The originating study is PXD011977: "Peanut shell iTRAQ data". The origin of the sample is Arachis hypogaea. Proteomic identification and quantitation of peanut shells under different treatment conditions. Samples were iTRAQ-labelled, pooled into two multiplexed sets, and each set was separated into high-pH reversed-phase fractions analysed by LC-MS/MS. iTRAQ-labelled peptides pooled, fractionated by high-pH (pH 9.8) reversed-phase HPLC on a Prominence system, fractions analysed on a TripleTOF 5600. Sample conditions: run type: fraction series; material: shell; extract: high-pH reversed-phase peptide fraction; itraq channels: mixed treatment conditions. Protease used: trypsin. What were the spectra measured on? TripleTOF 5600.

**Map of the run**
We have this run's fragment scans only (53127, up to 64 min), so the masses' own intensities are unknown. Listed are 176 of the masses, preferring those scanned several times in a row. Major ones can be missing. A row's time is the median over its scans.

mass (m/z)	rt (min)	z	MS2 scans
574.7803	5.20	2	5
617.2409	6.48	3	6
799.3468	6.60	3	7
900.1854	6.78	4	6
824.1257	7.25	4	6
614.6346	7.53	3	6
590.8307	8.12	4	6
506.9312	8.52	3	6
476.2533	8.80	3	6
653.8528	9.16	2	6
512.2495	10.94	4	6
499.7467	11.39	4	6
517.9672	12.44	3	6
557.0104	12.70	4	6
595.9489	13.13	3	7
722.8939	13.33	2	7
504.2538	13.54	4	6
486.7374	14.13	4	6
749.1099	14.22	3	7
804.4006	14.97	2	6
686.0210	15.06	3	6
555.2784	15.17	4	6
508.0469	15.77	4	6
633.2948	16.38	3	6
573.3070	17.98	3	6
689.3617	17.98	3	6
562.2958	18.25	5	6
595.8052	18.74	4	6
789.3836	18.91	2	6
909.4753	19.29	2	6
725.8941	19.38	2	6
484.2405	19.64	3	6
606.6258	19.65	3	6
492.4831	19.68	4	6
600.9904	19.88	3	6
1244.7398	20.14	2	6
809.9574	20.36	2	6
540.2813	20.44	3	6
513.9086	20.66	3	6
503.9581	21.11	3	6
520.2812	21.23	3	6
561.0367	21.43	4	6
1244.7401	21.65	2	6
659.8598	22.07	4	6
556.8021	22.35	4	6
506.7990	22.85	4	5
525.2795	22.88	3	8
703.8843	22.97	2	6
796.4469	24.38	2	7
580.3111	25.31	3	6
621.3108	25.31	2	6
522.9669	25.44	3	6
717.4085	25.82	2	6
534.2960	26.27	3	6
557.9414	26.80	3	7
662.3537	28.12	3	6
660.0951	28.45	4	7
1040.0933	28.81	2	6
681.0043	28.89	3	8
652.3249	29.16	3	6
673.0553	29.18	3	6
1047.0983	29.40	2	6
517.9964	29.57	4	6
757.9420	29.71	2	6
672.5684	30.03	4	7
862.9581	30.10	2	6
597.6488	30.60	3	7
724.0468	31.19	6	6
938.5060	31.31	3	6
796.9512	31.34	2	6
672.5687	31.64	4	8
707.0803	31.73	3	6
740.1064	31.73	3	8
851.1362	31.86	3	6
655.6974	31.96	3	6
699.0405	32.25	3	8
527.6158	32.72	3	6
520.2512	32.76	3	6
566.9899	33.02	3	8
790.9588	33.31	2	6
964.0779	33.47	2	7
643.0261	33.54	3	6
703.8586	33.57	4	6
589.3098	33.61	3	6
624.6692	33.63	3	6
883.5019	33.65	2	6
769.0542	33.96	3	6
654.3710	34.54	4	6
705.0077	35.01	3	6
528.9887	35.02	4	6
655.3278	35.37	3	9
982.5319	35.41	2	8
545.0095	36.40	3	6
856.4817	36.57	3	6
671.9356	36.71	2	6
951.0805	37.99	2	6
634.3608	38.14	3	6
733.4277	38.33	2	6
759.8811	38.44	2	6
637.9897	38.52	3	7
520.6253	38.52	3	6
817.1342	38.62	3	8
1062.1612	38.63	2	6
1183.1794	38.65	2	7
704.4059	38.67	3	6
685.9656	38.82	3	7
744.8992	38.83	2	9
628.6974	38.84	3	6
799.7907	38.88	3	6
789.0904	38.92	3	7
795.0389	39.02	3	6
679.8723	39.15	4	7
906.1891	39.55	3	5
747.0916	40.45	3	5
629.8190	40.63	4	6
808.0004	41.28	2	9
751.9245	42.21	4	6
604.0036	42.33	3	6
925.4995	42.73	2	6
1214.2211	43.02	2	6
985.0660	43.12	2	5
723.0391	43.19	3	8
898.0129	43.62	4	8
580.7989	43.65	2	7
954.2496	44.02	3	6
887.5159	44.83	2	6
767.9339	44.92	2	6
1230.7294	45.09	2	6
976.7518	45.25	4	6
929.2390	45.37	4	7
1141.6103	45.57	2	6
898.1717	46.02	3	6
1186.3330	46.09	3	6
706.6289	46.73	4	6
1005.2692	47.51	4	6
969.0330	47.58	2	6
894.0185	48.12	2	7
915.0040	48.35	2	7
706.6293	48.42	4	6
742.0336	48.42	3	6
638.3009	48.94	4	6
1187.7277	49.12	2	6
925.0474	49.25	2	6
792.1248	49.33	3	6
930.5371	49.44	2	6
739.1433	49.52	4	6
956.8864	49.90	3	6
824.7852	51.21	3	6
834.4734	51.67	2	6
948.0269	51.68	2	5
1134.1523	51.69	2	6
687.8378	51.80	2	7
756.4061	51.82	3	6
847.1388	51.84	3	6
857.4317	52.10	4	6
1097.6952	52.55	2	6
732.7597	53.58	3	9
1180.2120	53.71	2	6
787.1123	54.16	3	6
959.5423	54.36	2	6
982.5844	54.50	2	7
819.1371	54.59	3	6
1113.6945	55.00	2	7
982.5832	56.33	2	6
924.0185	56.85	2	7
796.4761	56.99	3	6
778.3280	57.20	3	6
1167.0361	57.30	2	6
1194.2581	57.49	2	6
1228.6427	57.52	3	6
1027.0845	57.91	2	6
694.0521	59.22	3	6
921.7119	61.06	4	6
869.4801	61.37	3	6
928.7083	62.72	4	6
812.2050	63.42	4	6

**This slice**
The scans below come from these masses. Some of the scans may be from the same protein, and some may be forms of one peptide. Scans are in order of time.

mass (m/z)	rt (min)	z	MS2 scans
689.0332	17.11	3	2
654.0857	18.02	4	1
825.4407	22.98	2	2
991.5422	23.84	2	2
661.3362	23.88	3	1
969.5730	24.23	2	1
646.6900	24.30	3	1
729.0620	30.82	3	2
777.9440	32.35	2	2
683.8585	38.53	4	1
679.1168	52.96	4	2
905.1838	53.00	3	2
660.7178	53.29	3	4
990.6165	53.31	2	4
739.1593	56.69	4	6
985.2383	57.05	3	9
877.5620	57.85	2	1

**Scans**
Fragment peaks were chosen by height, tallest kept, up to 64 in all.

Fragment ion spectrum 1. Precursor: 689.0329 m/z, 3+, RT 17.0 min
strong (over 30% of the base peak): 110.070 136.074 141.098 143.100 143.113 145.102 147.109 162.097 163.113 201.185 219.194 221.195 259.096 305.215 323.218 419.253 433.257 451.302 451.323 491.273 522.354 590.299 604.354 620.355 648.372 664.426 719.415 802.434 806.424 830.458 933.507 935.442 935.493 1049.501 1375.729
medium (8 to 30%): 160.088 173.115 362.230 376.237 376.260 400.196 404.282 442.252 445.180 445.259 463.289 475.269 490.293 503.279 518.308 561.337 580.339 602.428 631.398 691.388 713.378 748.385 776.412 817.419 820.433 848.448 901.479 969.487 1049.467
Annotation: 451.323 = y1 | 305.215 = tag ion | 664.426 = y4 | 136.074 = imm(Y) | 648.372 = b5 | 802.434 = b7-H2O | 522.354 = y2 | 820.433 = b7 | 561.337 = b4
Rank 1: (itraq8)-AGAGSATLSM(ox)AYAAAK(itraq8), probability 0.90
Protein: Malate dehydrogenase (Ahy_A03g011766, A0A445DRP9)

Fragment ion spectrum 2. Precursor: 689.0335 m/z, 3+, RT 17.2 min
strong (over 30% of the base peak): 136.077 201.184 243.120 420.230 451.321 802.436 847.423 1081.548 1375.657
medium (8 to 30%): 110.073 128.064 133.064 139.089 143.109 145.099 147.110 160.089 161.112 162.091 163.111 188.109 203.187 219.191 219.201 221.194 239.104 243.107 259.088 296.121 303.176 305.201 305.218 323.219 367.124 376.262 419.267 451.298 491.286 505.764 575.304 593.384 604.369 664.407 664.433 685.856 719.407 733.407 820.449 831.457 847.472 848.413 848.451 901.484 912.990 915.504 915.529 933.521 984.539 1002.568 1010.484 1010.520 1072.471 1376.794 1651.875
Same precursor as scan 1 and at about the same time. The peaks in common include that scan's b7, y1 and y4.
Annotation: 136.077 = imm(Y) | 451.321 = y1 | 802.436 = b7-H2O | 664.433 = y4 | 719.407 = b6 | 593.384 = y3 | 820.449 = b7 | 933.521 = b8 | 915.529 = b8-H2O | 1002.568 = b9-H2O
Rank 1: (itraq8)-AGAGSATLSM(ox)AYAAAK(itraq8), probability 0.90
Protein: Malate dehydrogenase (Ahy_A03g011766, A0A445DRP9)

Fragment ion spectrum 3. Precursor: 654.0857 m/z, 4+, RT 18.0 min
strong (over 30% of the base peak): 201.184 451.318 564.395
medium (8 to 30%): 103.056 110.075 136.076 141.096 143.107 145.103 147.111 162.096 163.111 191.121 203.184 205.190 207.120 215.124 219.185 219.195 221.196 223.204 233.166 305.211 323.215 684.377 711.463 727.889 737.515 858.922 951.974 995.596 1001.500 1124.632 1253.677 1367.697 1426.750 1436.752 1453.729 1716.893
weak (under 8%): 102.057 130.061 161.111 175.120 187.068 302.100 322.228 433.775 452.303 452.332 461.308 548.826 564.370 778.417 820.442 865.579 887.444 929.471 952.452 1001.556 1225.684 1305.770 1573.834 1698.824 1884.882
Annotation: 451.318 = y1 | 564.395 = y2 | 1436.752 = b7-H2O | 305.211 = tag ion | 995.596 = b3 | 711.463 = y3 | 951.974 = b11²⁺ | 858.922 = b9²⁺ | 1253.677 = b5 | 684.377 = b6²⁺ | 737.515 = b1 | 1124.632 = b4 | 727.889 = b7²⁺ | 887.444 = b10²⁺ | 1698.824 = b9-H2O | 1884.882 = b11-H2O | 433.775 = b2²⁺ | 302.100 = int(DGE) | 1225.684 = a5
Rank 1: (itraq8)-K(itraq8)EEEENSFDGEFIK(itraq8), probability 0.99
Protein: WIT1/2 N-terminal helical bundle domain-containing protein (Ahy_A03g016214, A0A445E2K3)

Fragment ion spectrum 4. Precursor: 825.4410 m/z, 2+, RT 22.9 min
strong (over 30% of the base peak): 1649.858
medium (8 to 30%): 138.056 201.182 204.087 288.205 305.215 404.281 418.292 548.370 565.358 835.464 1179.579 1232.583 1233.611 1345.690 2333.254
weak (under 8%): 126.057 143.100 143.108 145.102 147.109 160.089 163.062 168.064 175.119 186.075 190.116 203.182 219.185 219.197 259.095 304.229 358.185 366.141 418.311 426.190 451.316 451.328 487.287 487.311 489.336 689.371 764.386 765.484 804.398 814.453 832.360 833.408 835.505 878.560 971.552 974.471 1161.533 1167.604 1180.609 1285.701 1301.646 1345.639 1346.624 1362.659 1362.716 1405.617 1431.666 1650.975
Annotation: 1649.858 = precursor | 288.205 = y2 | 418.292 = b1 | 305.215 = tag ion | 1232.583 = y11 | 548.370 = a3 | 175.119 = y1 | 1161.533 = y10 | 489.336 = b2 | 1362.659 = b10 | 1345.639 = b10-NH3
Rank 1: (itraq8)-LASLEGENEDLR, probability 0.90
Protein: WIT1/2 N-terminal helical bundle domain-containing protein (Ahy_A03g016214, A0A445E2K3)

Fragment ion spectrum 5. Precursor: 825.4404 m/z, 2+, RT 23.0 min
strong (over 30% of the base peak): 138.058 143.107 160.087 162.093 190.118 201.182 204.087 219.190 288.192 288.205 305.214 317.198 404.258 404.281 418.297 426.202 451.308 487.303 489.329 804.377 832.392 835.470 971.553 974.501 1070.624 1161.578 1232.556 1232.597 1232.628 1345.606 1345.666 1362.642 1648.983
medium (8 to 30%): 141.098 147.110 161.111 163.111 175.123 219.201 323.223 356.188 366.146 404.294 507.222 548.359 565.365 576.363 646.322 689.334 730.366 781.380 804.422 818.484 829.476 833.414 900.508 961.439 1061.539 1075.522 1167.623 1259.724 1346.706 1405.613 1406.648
The same precursor as scan 4 and at about the same time. The peaks in common include that scan's b1, b2, b10, y2 and y11.
Annotation: 288.205 = y2 | 418.297 = b1 | 1232.556 = y11 | 305.214 = tag ion | 1345.666 = b10-NH3 | 832.392 = y7 | 1362.642 = b10 | 489.329 = b2 | 961.439 = y8 | 818.484 = b5 | 646.322 = y5 | 576.363 = b3
Rank 1: (itraq8)-LASLEGENEDLR, probability 0.99
Protein: WIT1/2 N-terminal helical bundle domain-containing protein (Ahy_A03g016214, A0A445E2K3)

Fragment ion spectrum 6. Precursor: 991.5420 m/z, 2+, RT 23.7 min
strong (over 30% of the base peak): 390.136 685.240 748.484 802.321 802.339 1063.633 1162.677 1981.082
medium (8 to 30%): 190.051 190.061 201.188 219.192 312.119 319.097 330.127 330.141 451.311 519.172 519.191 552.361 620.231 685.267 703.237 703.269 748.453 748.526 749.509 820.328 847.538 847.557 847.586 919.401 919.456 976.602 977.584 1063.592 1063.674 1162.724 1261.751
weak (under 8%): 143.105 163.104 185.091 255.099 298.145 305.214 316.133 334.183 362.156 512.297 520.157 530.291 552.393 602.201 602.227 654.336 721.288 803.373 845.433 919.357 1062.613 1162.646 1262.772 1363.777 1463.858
Annotation: 748.484 = y4 | 802.321 = b7-H2O | 1063.633 = y7 | 390.136 = b3 | 1162.677 = y8 | 319.097 = b2 | 620.231 = b5 | 703.269 = b6-H2O | 847.557 = y5 | 519.172 = b4 | 190.051 = b1 | 820.328 = b7 | 451.311 = y1 | 552.361 = y2 | 330.127 = int(EAE) | 919.401 = b8 | 1261.751 = y9 | 976.602 = y6 | 312.119 = int(EAE-H2O) | 1463.858 = y11 | 602.201 = b5-H2O
Rank 1: (ac)-M(ox)EAETTVVSEVPVTK(itraq8), probability 0.99
Protein: WIT1/2 N-terminal helical bundle domain-containing protein (Ahy_A03g016214, A0A445E2K3)

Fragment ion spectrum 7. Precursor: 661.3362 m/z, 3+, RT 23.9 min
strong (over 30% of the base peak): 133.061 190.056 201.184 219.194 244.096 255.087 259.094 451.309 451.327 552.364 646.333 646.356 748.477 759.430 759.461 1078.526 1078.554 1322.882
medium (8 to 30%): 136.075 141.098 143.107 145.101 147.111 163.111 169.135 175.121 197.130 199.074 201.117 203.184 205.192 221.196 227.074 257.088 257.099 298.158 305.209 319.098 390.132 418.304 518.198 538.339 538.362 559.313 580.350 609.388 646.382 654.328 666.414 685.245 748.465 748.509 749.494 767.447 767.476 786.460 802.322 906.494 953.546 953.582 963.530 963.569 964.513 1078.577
The same neutral mass as scan 6, in a different charge state and at about the same time. Shared peaks include that scan's b1, b2, b3, y2 and y4.
Annotation: 748.477 = y4 | 190.056 = b1 | 552.364 = y2 | 451.327 = y1 | 390.132 = b3 | 802.322 = b7-H2O | 319.098 = b2
Rank 1: (ac)-M(ox)EAETTVVSEVPVTK(itraq8), probability 0.90
Protein: WIT1/2 N-terminal helical bundle domain-containing protein (Ahy_A03g016214, A0A445E2K3)

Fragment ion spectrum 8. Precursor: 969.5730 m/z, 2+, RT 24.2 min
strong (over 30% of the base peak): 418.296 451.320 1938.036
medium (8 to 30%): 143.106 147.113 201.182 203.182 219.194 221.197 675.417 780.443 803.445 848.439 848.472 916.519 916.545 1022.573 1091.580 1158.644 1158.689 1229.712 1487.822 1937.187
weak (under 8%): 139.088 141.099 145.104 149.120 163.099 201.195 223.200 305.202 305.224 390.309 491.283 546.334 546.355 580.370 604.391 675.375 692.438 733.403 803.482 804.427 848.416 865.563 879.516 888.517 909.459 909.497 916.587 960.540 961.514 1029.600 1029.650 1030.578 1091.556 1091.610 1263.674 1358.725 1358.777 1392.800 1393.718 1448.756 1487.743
Annotation: 451.320 = y1 | 418.296 = b1 | 780.443 = y4 | 1022.573 = y6 | 916.545 = b5 | 803.445 = b4 | 1229.712 = b8 | 1158.689 = b7 | 1358.725 = b9 | 580.370 = y2 | 546.355 = b2 | 960.540 = precursor-H2O²⁺ | 390.309 = a1 | 909.497 = y5
Rank 1: (itraq8)-LQEQIIEAEEK(itraq8), probability 0.99
Protein: WIT1/2 N-terminal helical bundle domain-containing protein (Ahy_A03g016214, A0A445E2K3)

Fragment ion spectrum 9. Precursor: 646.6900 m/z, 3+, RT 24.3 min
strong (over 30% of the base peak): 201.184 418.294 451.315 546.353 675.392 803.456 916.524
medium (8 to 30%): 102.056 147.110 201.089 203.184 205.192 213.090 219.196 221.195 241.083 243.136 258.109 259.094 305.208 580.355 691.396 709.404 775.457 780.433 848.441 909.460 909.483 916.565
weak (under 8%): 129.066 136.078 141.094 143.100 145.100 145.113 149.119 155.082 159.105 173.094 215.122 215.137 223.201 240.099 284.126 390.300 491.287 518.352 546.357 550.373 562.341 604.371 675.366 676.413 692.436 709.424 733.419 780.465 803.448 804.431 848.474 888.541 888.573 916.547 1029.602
The same neutral mass as scan 8, in a different charge state and at about the same time. Shared peaks include scan 8's b1, b2, b4, b5, y1, y4 and y5.
Annotation: 803.456 = b4 | 418.294 = b1 | 451.315 = y1 | 675.392 = b3 | 580.355 = y2 | 780.433 = y4 | 259.094 = int(EE) | 258.109 = int(QE) | 241.083 = int(EE-H2O) | 709.404 = y3 | 775.457 = a4 | 909.483 = y5 | 691.396 = y3-H2O | 102.056 = imm(E) | 240.099 = int(QE-H2O) | 518.352 = a2 | 916.547 = b5 | 390.300 = a1 | 546.357 = b2 | 888.541 = a5 | 562.341 = y2-H2O
Rank 1: (itraq8)-LQEQIIEAEEK(itraq8), probability 0.99
Protein: WIT1/2 N-terminal helical bundle domain-containing protein (Ahy_A03g016214, A0A445E2K3)

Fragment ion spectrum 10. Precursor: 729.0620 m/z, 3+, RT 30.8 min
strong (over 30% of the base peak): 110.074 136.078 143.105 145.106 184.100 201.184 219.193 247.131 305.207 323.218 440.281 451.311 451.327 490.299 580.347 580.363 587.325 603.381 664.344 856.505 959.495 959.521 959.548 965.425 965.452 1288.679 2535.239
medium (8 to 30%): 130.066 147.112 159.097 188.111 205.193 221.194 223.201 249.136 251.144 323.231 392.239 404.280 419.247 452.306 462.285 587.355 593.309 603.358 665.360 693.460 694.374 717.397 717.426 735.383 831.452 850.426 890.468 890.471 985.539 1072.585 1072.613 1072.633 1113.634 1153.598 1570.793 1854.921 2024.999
Annotation: 451.311 = y1 | 603.381 = b3 | 580.363 = y2 | 856.505 = y4 | 490.299 = b2 | 136.078 = imm(Y) | 959.521 = b6 | 717.426 = b4 | 1072.613 = b7 | 831.452 = b5 | 985.539 = y5
Rank 1: (itraq8)-NALNNQLQEYLEK(itraq8), probability 0.99
Protein: WIT1/2 N-terminal helical bundle domain-containing protein (Ahy_A03g016214, A0A445E2K3)

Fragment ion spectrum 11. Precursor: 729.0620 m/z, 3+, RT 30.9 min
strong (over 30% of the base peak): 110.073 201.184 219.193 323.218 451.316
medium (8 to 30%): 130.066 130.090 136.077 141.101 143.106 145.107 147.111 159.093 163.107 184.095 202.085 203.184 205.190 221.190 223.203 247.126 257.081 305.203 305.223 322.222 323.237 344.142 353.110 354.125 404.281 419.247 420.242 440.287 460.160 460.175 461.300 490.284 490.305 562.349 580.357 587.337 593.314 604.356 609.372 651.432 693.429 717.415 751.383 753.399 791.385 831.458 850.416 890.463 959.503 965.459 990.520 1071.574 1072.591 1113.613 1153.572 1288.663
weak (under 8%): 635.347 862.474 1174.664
Same precursor as scan 10 and at about the same time. Shared peaks include that scan's b4, b5, b6, b7, y1 and y2.
Annotation: 451.316 = y1 | 490.284 = b2 | 136.077 = imm(Y) | 580.357 = y2 | 717.415 = b4 | 831.458 = b5 | 419.247 = b1 | 959.503 = b6 | 1113.613 = y6 | 693.429 = y3 | 1072.591 = b7 | 562.349 = y2-H2O | 420.242 = y4-NH3²⁺
Rank 1: (itraq8)-NALNNQLQEYLEK(itraq8), probability 0.99
Protein: WIT1/2 N-terminal helical bundle domain-containing protein (Ahy_A03g016214, A0A445E2K3)

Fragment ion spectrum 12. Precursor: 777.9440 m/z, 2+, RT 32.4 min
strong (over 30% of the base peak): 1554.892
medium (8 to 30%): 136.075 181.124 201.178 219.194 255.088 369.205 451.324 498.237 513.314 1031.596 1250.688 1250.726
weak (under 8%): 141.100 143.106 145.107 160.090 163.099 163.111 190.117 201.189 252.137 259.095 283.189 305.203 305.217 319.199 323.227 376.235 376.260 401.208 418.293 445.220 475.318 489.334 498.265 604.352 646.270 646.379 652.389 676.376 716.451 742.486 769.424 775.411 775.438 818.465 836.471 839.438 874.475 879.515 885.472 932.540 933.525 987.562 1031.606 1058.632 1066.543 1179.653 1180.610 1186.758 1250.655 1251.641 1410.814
Annotation: 1554.892 = precursor | 136.075 = imm(Y) | 513.314 = y5 | 879.515 = b5 | 676.376 = y6 | 769.424 = precursor-NH3²⁺ | 839.438 = y7 | 489.334 = b2 | 716.451 = b4 | 1179.653 = y10
Rank 1: (itraq8)-ALNLYYPLAGR, probability 0.90
Protein: Spermidine hydroxycinnamoyl transferase (Ahy_B06g084194, A0A444YRA6)

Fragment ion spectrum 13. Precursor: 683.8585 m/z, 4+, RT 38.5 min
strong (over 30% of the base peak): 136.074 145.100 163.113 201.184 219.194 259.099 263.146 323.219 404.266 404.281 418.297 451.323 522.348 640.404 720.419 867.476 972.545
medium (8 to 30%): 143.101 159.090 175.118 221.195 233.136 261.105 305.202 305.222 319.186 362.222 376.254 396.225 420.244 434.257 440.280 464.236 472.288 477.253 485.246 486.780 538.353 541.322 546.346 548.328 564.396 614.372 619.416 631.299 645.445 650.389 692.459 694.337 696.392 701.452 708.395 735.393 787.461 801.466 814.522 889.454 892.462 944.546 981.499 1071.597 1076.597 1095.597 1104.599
Annotation: 451.323 = y1 | 418.297 = b1 | 720.419 = b4 | 867.476 = b5 | 1095.597 = y7 | 692.459 = y3 | 564.396 = y2
Rank 1: (itraq8)-ISQSFSENDLLVGTNMQLK(itraq8), probability 0.90
Protein: WIT1/2 N-terminal helical bundle domain-containing protein (Ahy_A03g016214, A0A445E2K3)

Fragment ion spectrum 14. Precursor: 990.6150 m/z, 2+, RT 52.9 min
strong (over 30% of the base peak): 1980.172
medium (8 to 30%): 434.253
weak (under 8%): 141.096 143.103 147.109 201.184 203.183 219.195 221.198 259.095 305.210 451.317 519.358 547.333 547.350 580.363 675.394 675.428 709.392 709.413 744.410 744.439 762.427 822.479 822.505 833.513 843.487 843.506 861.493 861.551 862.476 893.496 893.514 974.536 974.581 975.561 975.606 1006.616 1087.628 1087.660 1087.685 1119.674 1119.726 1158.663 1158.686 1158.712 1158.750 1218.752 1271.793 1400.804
Annotation: 1980.172 = precursor | 434.253 = b1 | 861.493 = b5 | 762.427 = b4 | 451.317 = y1 | 675.394 = b3 | 974.581 = b6 | 1087.660 = b7 | 547.333 = b2 | 1158.712 = b8 | 580.363 = y2 | 1006.616 = y6 | 1271.793 = b9 | 1119.674 = y7 | 822.479 = y4 | 305.210 = tag ion | 893.514 = y5 | 709.413 = y3 | 843.487 = b5-H2O | 744.410 = b4-H2O | 1400.804 = b10 | 1218.752 = y8
Rank 1: (itraq8)-ELQSVILALEEK(itraq8), probability 0.99
Protein: WIT1/2 N-terminal helical bundle domain-containing protein (Ahy_A03g016214, A0A445E2K3)

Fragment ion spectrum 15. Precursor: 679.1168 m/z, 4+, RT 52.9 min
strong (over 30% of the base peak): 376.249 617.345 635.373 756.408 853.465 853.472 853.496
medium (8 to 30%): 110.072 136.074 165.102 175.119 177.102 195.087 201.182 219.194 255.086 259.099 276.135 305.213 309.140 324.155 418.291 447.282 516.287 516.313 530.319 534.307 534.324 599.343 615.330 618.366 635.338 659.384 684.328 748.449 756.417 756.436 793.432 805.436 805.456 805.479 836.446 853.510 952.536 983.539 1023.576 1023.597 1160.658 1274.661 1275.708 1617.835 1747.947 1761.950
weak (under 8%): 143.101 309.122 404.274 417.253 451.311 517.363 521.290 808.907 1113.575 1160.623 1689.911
Annotation: 376.249 = b1 | 617.345 = b4-H2O | 635.373 = b4 | 853.472 = y7 | 756.408 = y20³⁺ | 447.282 = b2 | 276.135 = int(FQ) | 516.313 = b3-H2O | 175.119 = y1 | 952.536 = b7 | 805.479 = b6 | 305.213 = tag ion | 110.072 = imm(H) | 836.446 = y7-NH3 | 1747.947 = b14 | 534.324 = b3 | 748.449 = b5 | 1761.950 = y15 | 659.384 = y5 | 756.417 = y6 | 324.155 = int(PPE) | 1274.661 = y11 | 195.087 = int(HG) | 1160.658 = y10 | 1023.576 = y9 | 983.539 = y17²⁺ | 1160.623 = y21-H2O²⁺ | 417.253 = y3
Rank 1: (itraq8)-AASTIGFFQVINHGIPPELLER, probability 0.99
Protein: Fe2OG dioxygenase domain-containing protein (Ahy_B01g051964, A0A445ANF3)

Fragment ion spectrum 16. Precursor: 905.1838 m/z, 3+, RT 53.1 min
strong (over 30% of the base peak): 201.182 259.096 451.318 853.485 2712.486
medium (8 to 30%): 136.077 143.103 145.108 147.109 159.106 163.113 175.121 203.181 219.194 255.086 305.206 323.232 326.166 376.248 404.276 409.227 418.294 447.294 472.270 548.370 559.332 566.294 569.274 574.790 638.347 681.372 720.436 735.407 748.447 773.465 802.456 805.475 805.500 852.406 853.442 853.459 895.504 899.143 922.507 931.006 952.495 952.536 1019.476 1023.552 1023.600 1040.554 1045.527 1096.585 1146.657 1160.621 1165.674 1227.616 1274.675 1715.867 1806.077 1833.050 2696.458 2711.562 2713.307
Same neutral mass as scan 15, in a different charge state and at about the same time. The peaks in common include scan 15's b1, b5, b6, b7, y1, y7 and y11.
Annotation: 853.485 = y7 | 1274.675 = y11 | 376.248 = b1 | 1023.600 = y9 | 805.475 = b6 | 1160.621 = y10 | 175.121 = y1 | 748.447 = b5 | 952.536 = b7 | 931.006 = b15²⁺ | 447.294 = b2 | 735.407 = y13-NH3²⁺ | 922.507 = b15-NH3²⁺
Rank 1: (itraq8)-AASTIGFFQVINHGIPPELLER, probability 0.90
Protein: Fe2OG dioxygenase domain-containing protein (Ahy_B01g051964, A0A445ANF3)

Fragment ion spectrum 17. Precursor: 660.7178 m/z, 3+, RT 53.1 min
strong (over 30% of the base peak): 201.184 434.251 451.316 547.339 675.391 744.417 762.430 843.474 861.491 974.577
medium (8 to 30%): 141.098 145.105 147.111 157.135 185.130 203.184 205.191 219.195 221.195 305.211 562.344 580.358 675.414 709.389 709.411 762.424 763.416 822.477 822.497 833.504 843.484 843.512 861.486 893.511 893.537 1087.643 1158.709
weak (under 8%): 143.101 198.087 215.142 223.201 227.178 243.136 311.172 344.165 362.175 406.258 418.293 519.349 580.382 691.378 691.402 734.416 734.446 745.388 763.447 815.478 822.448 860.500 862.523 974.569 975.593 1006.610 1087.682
The same neutral mass as scan 14, at another charge and at about the same time. The peaks in common include that scan's b6, b7, b8, y1, y2, y3, y4 and y6.
Annotation: 744.417 = b4-H2O | 861.491 = b5 | 434.251 = b1 | 974.577 = b6 | 547.339 = b2 | 762.430 = b4 | 675.391 = b3 | 451.316 = y1 | 580.358 = y2 | 843.484 = b5-H2O | 709.411 = y3 | 157.135 = int(LA-CO) | 305.211 = tag ion | 185.130 = int(LA) | 822.497 = y4 | 1158.709 = b8 | 893.537 = y5 | 833.504 = a5 | 562.344 = y2-H2O | 519.349 = a2 | 243.136 = int(LE) | 691.402 = y3-H2O | 1006.610 = y6 | 406.258 = a1 | 1087.682 = b7
Rank 1: (itraq8)-ELQSVILALEEK(itraq8), probability 0.99
Protein: WIT1/2 N-terminal helical bundle domain-containing protein (Ahy_A03g016214, A0A445E2K3)

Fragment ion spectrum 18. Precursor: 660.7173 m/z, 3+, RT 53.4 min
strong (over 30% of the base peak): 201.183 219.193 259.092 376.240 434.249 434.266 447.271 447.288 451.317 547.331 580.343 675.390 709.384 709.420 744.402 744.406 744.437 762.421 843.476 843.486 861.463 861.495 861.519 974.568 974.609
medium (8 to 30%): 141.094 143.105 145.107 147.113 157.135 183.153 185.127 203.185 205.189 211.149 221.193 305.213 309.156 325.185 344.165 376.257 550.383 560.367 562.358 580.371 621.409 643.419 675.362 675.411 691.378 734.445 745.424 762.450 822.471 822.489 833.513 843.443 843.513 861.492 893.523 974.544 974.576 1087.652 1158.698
The same precursor as scan 17 and at about the same time. Recurring here: scan 17's b4, b5, b6, b8, y1, y2, y4 and y5.
Annotation: 451.317 = y1 | 861.495 = b5 | 434.249 = b1 | 762.421 = b4 | 547.331 = b2 | 843.486 = b5-H2O | 744.406 = b4-H2O | 675.390 = b3 | 447.271 = y5²⁺ | 305.213 = tag ion | 893.523 = y5 | 822.489 = y4 | 580.371 = y2 | 974.576 = b6 | 1087.652 = b7 | 1158.698 = b8 | 691.378 = y3-H2O | 562.358 = y2-H2O
Rank 1: (itraq8)-ELQSVILALEEK(itraq8), probability 0.99
Protein: WIT1/2 N-terminal helical bundle domain-containing protein (Ahy_A03g016214, A0A445E2K3)

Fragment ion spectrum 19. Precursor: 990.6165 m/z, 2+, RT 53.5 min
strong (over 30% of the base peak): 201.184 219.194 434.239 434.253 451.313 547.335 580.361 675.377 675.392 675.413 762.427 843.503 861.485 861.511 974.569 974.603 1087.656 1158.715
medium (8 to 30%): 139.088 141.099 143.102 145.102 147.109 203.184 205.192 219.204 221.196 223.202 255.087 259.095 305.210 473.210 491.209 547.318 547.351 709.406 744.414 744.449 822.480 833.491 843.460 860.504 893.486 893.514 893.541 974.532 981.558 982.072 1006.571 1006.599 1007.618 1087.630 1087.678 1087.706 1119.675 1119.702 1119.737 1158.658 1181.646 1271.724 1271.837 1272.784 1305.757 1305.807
The same precursor as scan 14. Shared peaks include that scan's b7, b8, y1, y2, y3, y4, y5 and y6.
Annotation: 434.253 = b1 | 762.427 = b4 | 451.313 = y1 | 974.569 = b6 | 861.511 = b5 | 1158.715 = b8 | 580.361 = y2 | 1087.656 = b7 | 843.503 = b5-H2O | 547.335 = b2 | 675.392 = b3 | 709.406 = y3 | 1119.702 = y7 | 305.210 = tag ion | 822.480 = y4 | 893.514 = y5 | 1006.599 = y6 | 1305.807 = y9 | 982.072 = precursor-NH3²⁺ | 744.414 = b4-H2O
Rank 1: (itraq8)-ELQSVILALEEK(itraq8), probability 0.99
Protein: WIT1/2 N-terminal helical bundle domain-containing protein (Ahy_A03g016214, A0A445E2K3)

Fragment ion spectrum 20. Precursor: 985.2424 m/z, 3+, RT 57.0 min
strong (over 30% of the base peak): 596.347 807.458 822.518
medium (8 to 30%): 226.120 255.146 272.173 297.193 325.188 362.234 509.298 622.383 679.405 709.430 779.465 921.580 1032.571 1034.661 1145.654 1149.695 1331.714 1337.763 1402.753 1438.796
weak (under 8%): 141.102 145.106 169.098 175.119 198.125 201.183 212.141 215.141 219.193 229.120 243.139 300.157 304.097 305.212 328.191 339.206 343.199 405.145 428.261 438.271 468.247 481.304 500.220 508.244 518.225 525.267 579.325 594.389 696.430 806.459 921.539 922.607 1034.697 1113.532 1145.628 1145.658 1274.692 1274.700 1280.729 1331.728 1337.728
Annotation: 807.458 = b5 | 596.347 = y6 | 822.518 = y8 | 226.120 = int(QP) | 1032.571 = b7 | 709.430 = y7 | 921.580 = y9 | 622.383 = b3 | 509.298 = b2 | 1402.753 = b11 | 1337.763 = y13 | 1034.661 = y10 | 679.405 = b4 | 255.146 = y2-NH3 | 272.173 = y2 | 779.465 = a5 | 1149.695 = y11 | 1438.796 = y14 | 362.234 = b1 | 325.188 = int(PAGV) | 481.304 = a2 | 525.267 = int(PQLEG) | 1145.658 = b8 | 1274.700 = b9 | 300.157 = int(LEG) | 579.325 = y6-NH3 | 594.389 = a3 | 304.097 = int(GMD) | 1280.729 = y12 | 175.119 = y1 | 428.261 = y4 | 343.199 = int(GALT) | 169.098 = int(PA) | 1331.728 = b10 | 305.212 = tag ion | 141.102 = int(PA-CO)
Rank 1: (itraq8)-GFLGQPQLEGALTGMDLVIIPAGVPR, probability 0.99
Protein: Malate dehydrogenase (Ahy_A03g011766, A0A445DRP9)

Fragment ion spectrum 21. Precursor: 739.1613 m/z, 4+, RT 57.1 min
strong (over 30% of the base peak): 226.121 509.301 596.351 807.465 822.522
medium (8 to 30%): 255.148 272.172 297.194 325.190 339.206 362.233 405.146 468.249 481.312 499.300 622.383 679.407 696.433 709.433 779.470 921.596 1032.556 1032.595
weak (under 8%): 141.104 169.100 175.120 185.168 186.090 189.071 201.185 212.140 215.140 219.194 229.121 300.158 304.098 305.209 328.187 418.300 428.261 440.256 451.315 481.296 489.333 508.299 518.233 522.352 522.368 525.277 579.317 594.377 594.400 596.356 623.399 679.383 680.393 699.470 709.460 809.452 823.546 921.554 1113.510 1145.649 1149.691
The same neutral mass as scan 20, at another charge and at about the same time. The peaks in common include that scan's y1, y2, y4, y6, y7, y8, y9 and y11.
Annotation: 596.351 = y6 | 807.465 = b5 | 822.522 = y8 | 509.301 = b2 | 709.433 = y7 | 255.148 = y2-NH3 | 622.383 = b3 | 362.233 = b1 | 679.407 = b4 | 921.596 = y9 | 499.300 = y5 | 779.470 = a5 | 272.172 = y2 | 481.312 = a2 | 405.146 = int(TGMD) | 1032.595 = b7 | 428.261 = y4 | 304.098 = int(GMD) | 175.120 = y1 | 1145.649 = b8 | 1149.691 = y11 | 594.400 = a3 | 579.317 = y6-NH3 | 215.140 = int(LT) | 305.209 = tag ion | 328.187 = int(DLV)
Rank 1: (itraq8)-GFLGQPQLEGALTGMDLVIIPAGVPR, probability 0.99
Protein: Malate dehydrogenase (Ahy_A03g011766, A0A445DRP9)

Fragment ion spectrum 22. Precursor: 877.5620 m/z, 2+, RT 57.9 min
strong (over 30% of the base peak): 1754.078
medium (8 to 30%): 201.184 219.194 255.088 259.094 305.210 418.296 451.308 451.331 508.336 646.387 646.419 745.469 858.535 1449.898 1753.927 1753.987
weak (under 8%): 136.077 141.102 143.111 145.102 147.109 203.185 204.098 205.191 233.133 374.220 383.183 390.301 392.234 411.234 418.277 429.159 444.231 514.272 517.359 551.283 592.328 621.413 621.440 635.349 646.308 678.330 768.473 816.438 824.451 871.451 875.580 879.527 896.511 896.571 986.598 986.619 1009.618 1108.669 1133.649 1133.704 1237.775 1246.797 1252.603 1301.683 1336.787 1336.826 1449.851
Annotation: 418.296 = b1 | 508.336 = y2 | 745.469 = b4 | 305.210 = tag ion | 646.419 = b3 | 517.359 = b2 | 1336.826 = y9 | 390.301 = a1 | 1133.704 = b7 | 879.527 = y5-NH3 | 1009.618 = y6 | 621.413 = y3 | 986.619 = b6
Rank 1: (itraq8)-IVEVLQFIGK(itraq8), probability 0.98
Protein: AAA+ ATPase domain-containing protein (Ahy_B10g106119, A0A444X9T1)

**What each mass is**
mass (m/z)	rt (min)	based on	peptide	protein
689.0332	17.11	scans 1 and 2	(itraq8)-AGAGSATLSM(ox)AYAAAK(itraq8)	Malate dehydrogenase (A0A445DRP9)
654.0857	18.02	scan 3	(itraq8)-K(itraq8)EEEENSFDGEFIK(itraq8)	WIT1/2 N-terminal helical bundle domain-containing protein (A0A445E2K3)
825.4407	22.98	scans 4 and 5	(itraq8)-LASLEGENEDLR	WIT1/2 N-terminal helical bundle domain-containing protein (A0A445E2K3)
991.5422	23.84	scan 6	(ac)-M(ox)EAETTVVSEVPVTK(itraq8)	WIT1/2 N-terminal helical bundle domain-containing protein (A0A445E2K3)
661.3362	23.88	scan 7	(ac)-M(ox)EAETTVVSEVPVTK(itraq8)	WIT1/2 N-terminal helical bundle domain-containing protein (A0A445E2K3)
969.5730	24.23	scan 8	(itraq8)-LQEQIIEAEEK(itraq8)	WIT1/2 N-terminal helical bundle domain-containing protein (A0A445E2K3)
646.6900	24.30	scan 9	(itraq8)-LQEQIIEAEEK(itraq8)	WIT1/2 N-terminal helical bundle domain-containing protein (A0A445E2K3)
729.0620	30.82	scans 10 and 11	(itraq8)-NALNNQLQEYLEK(itraq8)	WIT1/2 N-terminal helical bundle domain-containing protein (A0A445E2K3)
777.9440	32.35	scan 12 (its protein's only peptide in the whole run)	(itraq8)-ALNLYYPLAGR	Spermidine hydroxycinnamoyl transferase (A0A444YRA6) (rests on one peptide)
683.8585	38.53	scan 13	(itraq8)-ISQSFSENDLLVGTNMQLK(itraq8)	WIT1/2 N-terminal helical bundle domain-containing protein (A0A445E2K3)
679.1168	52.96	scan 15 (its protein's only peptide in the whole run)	(itraq8)-AASTIGFFQVINHGIPPELLER	Fe2OG dioxygenase domain-containing protein (A0A445ANF3) (rests on one peptide)
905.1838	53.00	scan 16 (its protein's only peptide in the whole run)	(itraq8)-AASTIGFFQVINHGIPPELLER	Fe2OG dioxygenase domain-containing protein (A0A445ANF3) (rests on one peptide)
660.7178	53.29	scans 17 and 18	(itraq8)-ELQSVILALEEK(itraq8)	WIT1/2 N-terminal helical bundle domain-containing protein (A0A445E2K3)
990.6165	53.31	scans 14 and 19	(itraq8)-ELQSVILALEEK(itraq8)	WIT1/2 N-terminal helical bundle domain-containing protein (A0A445E2K3)
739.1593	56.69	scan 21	(itraq8)-GFLGQPQLEGALTGMDLVIIPAGVPR	Malate dehydrogenase (A0A445DRP9)
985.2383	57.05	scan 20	(itraq8)-GFLGQPQLEGALTGMDLVIIPAGVPR	Malate dehydrogenase (A0A445DRP9)
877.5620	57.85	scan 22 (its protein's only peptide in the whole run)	(itraq8)-IVEVLQFIGK(itraq8)	AAA+ ATPase domain-containing protein (A0A444X9T1) (rests on one peptide)

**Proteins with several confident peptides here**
- Scans 1, 2, 20 and 21: 2 peptides of Malate dehydrogenase (Ahy_A03g011766, A0A445DRP9). These scans cover residues 99-124 and 262-277 of its 356 residues.
- Scans 3, 4, 5, 6, 7, 8, 9, 10, 11, 13, 14, 17, 18 and 19: 7 peptides of WIT1/2 N-terminal helical bundle domain-containing protein (Ahy_A03g016214, A0A445E2K3). These scans cover residues 1-15, 43-56, 137-147, 544-556, 848-859, 869-887 and 1110-1121 of its 1357 residues.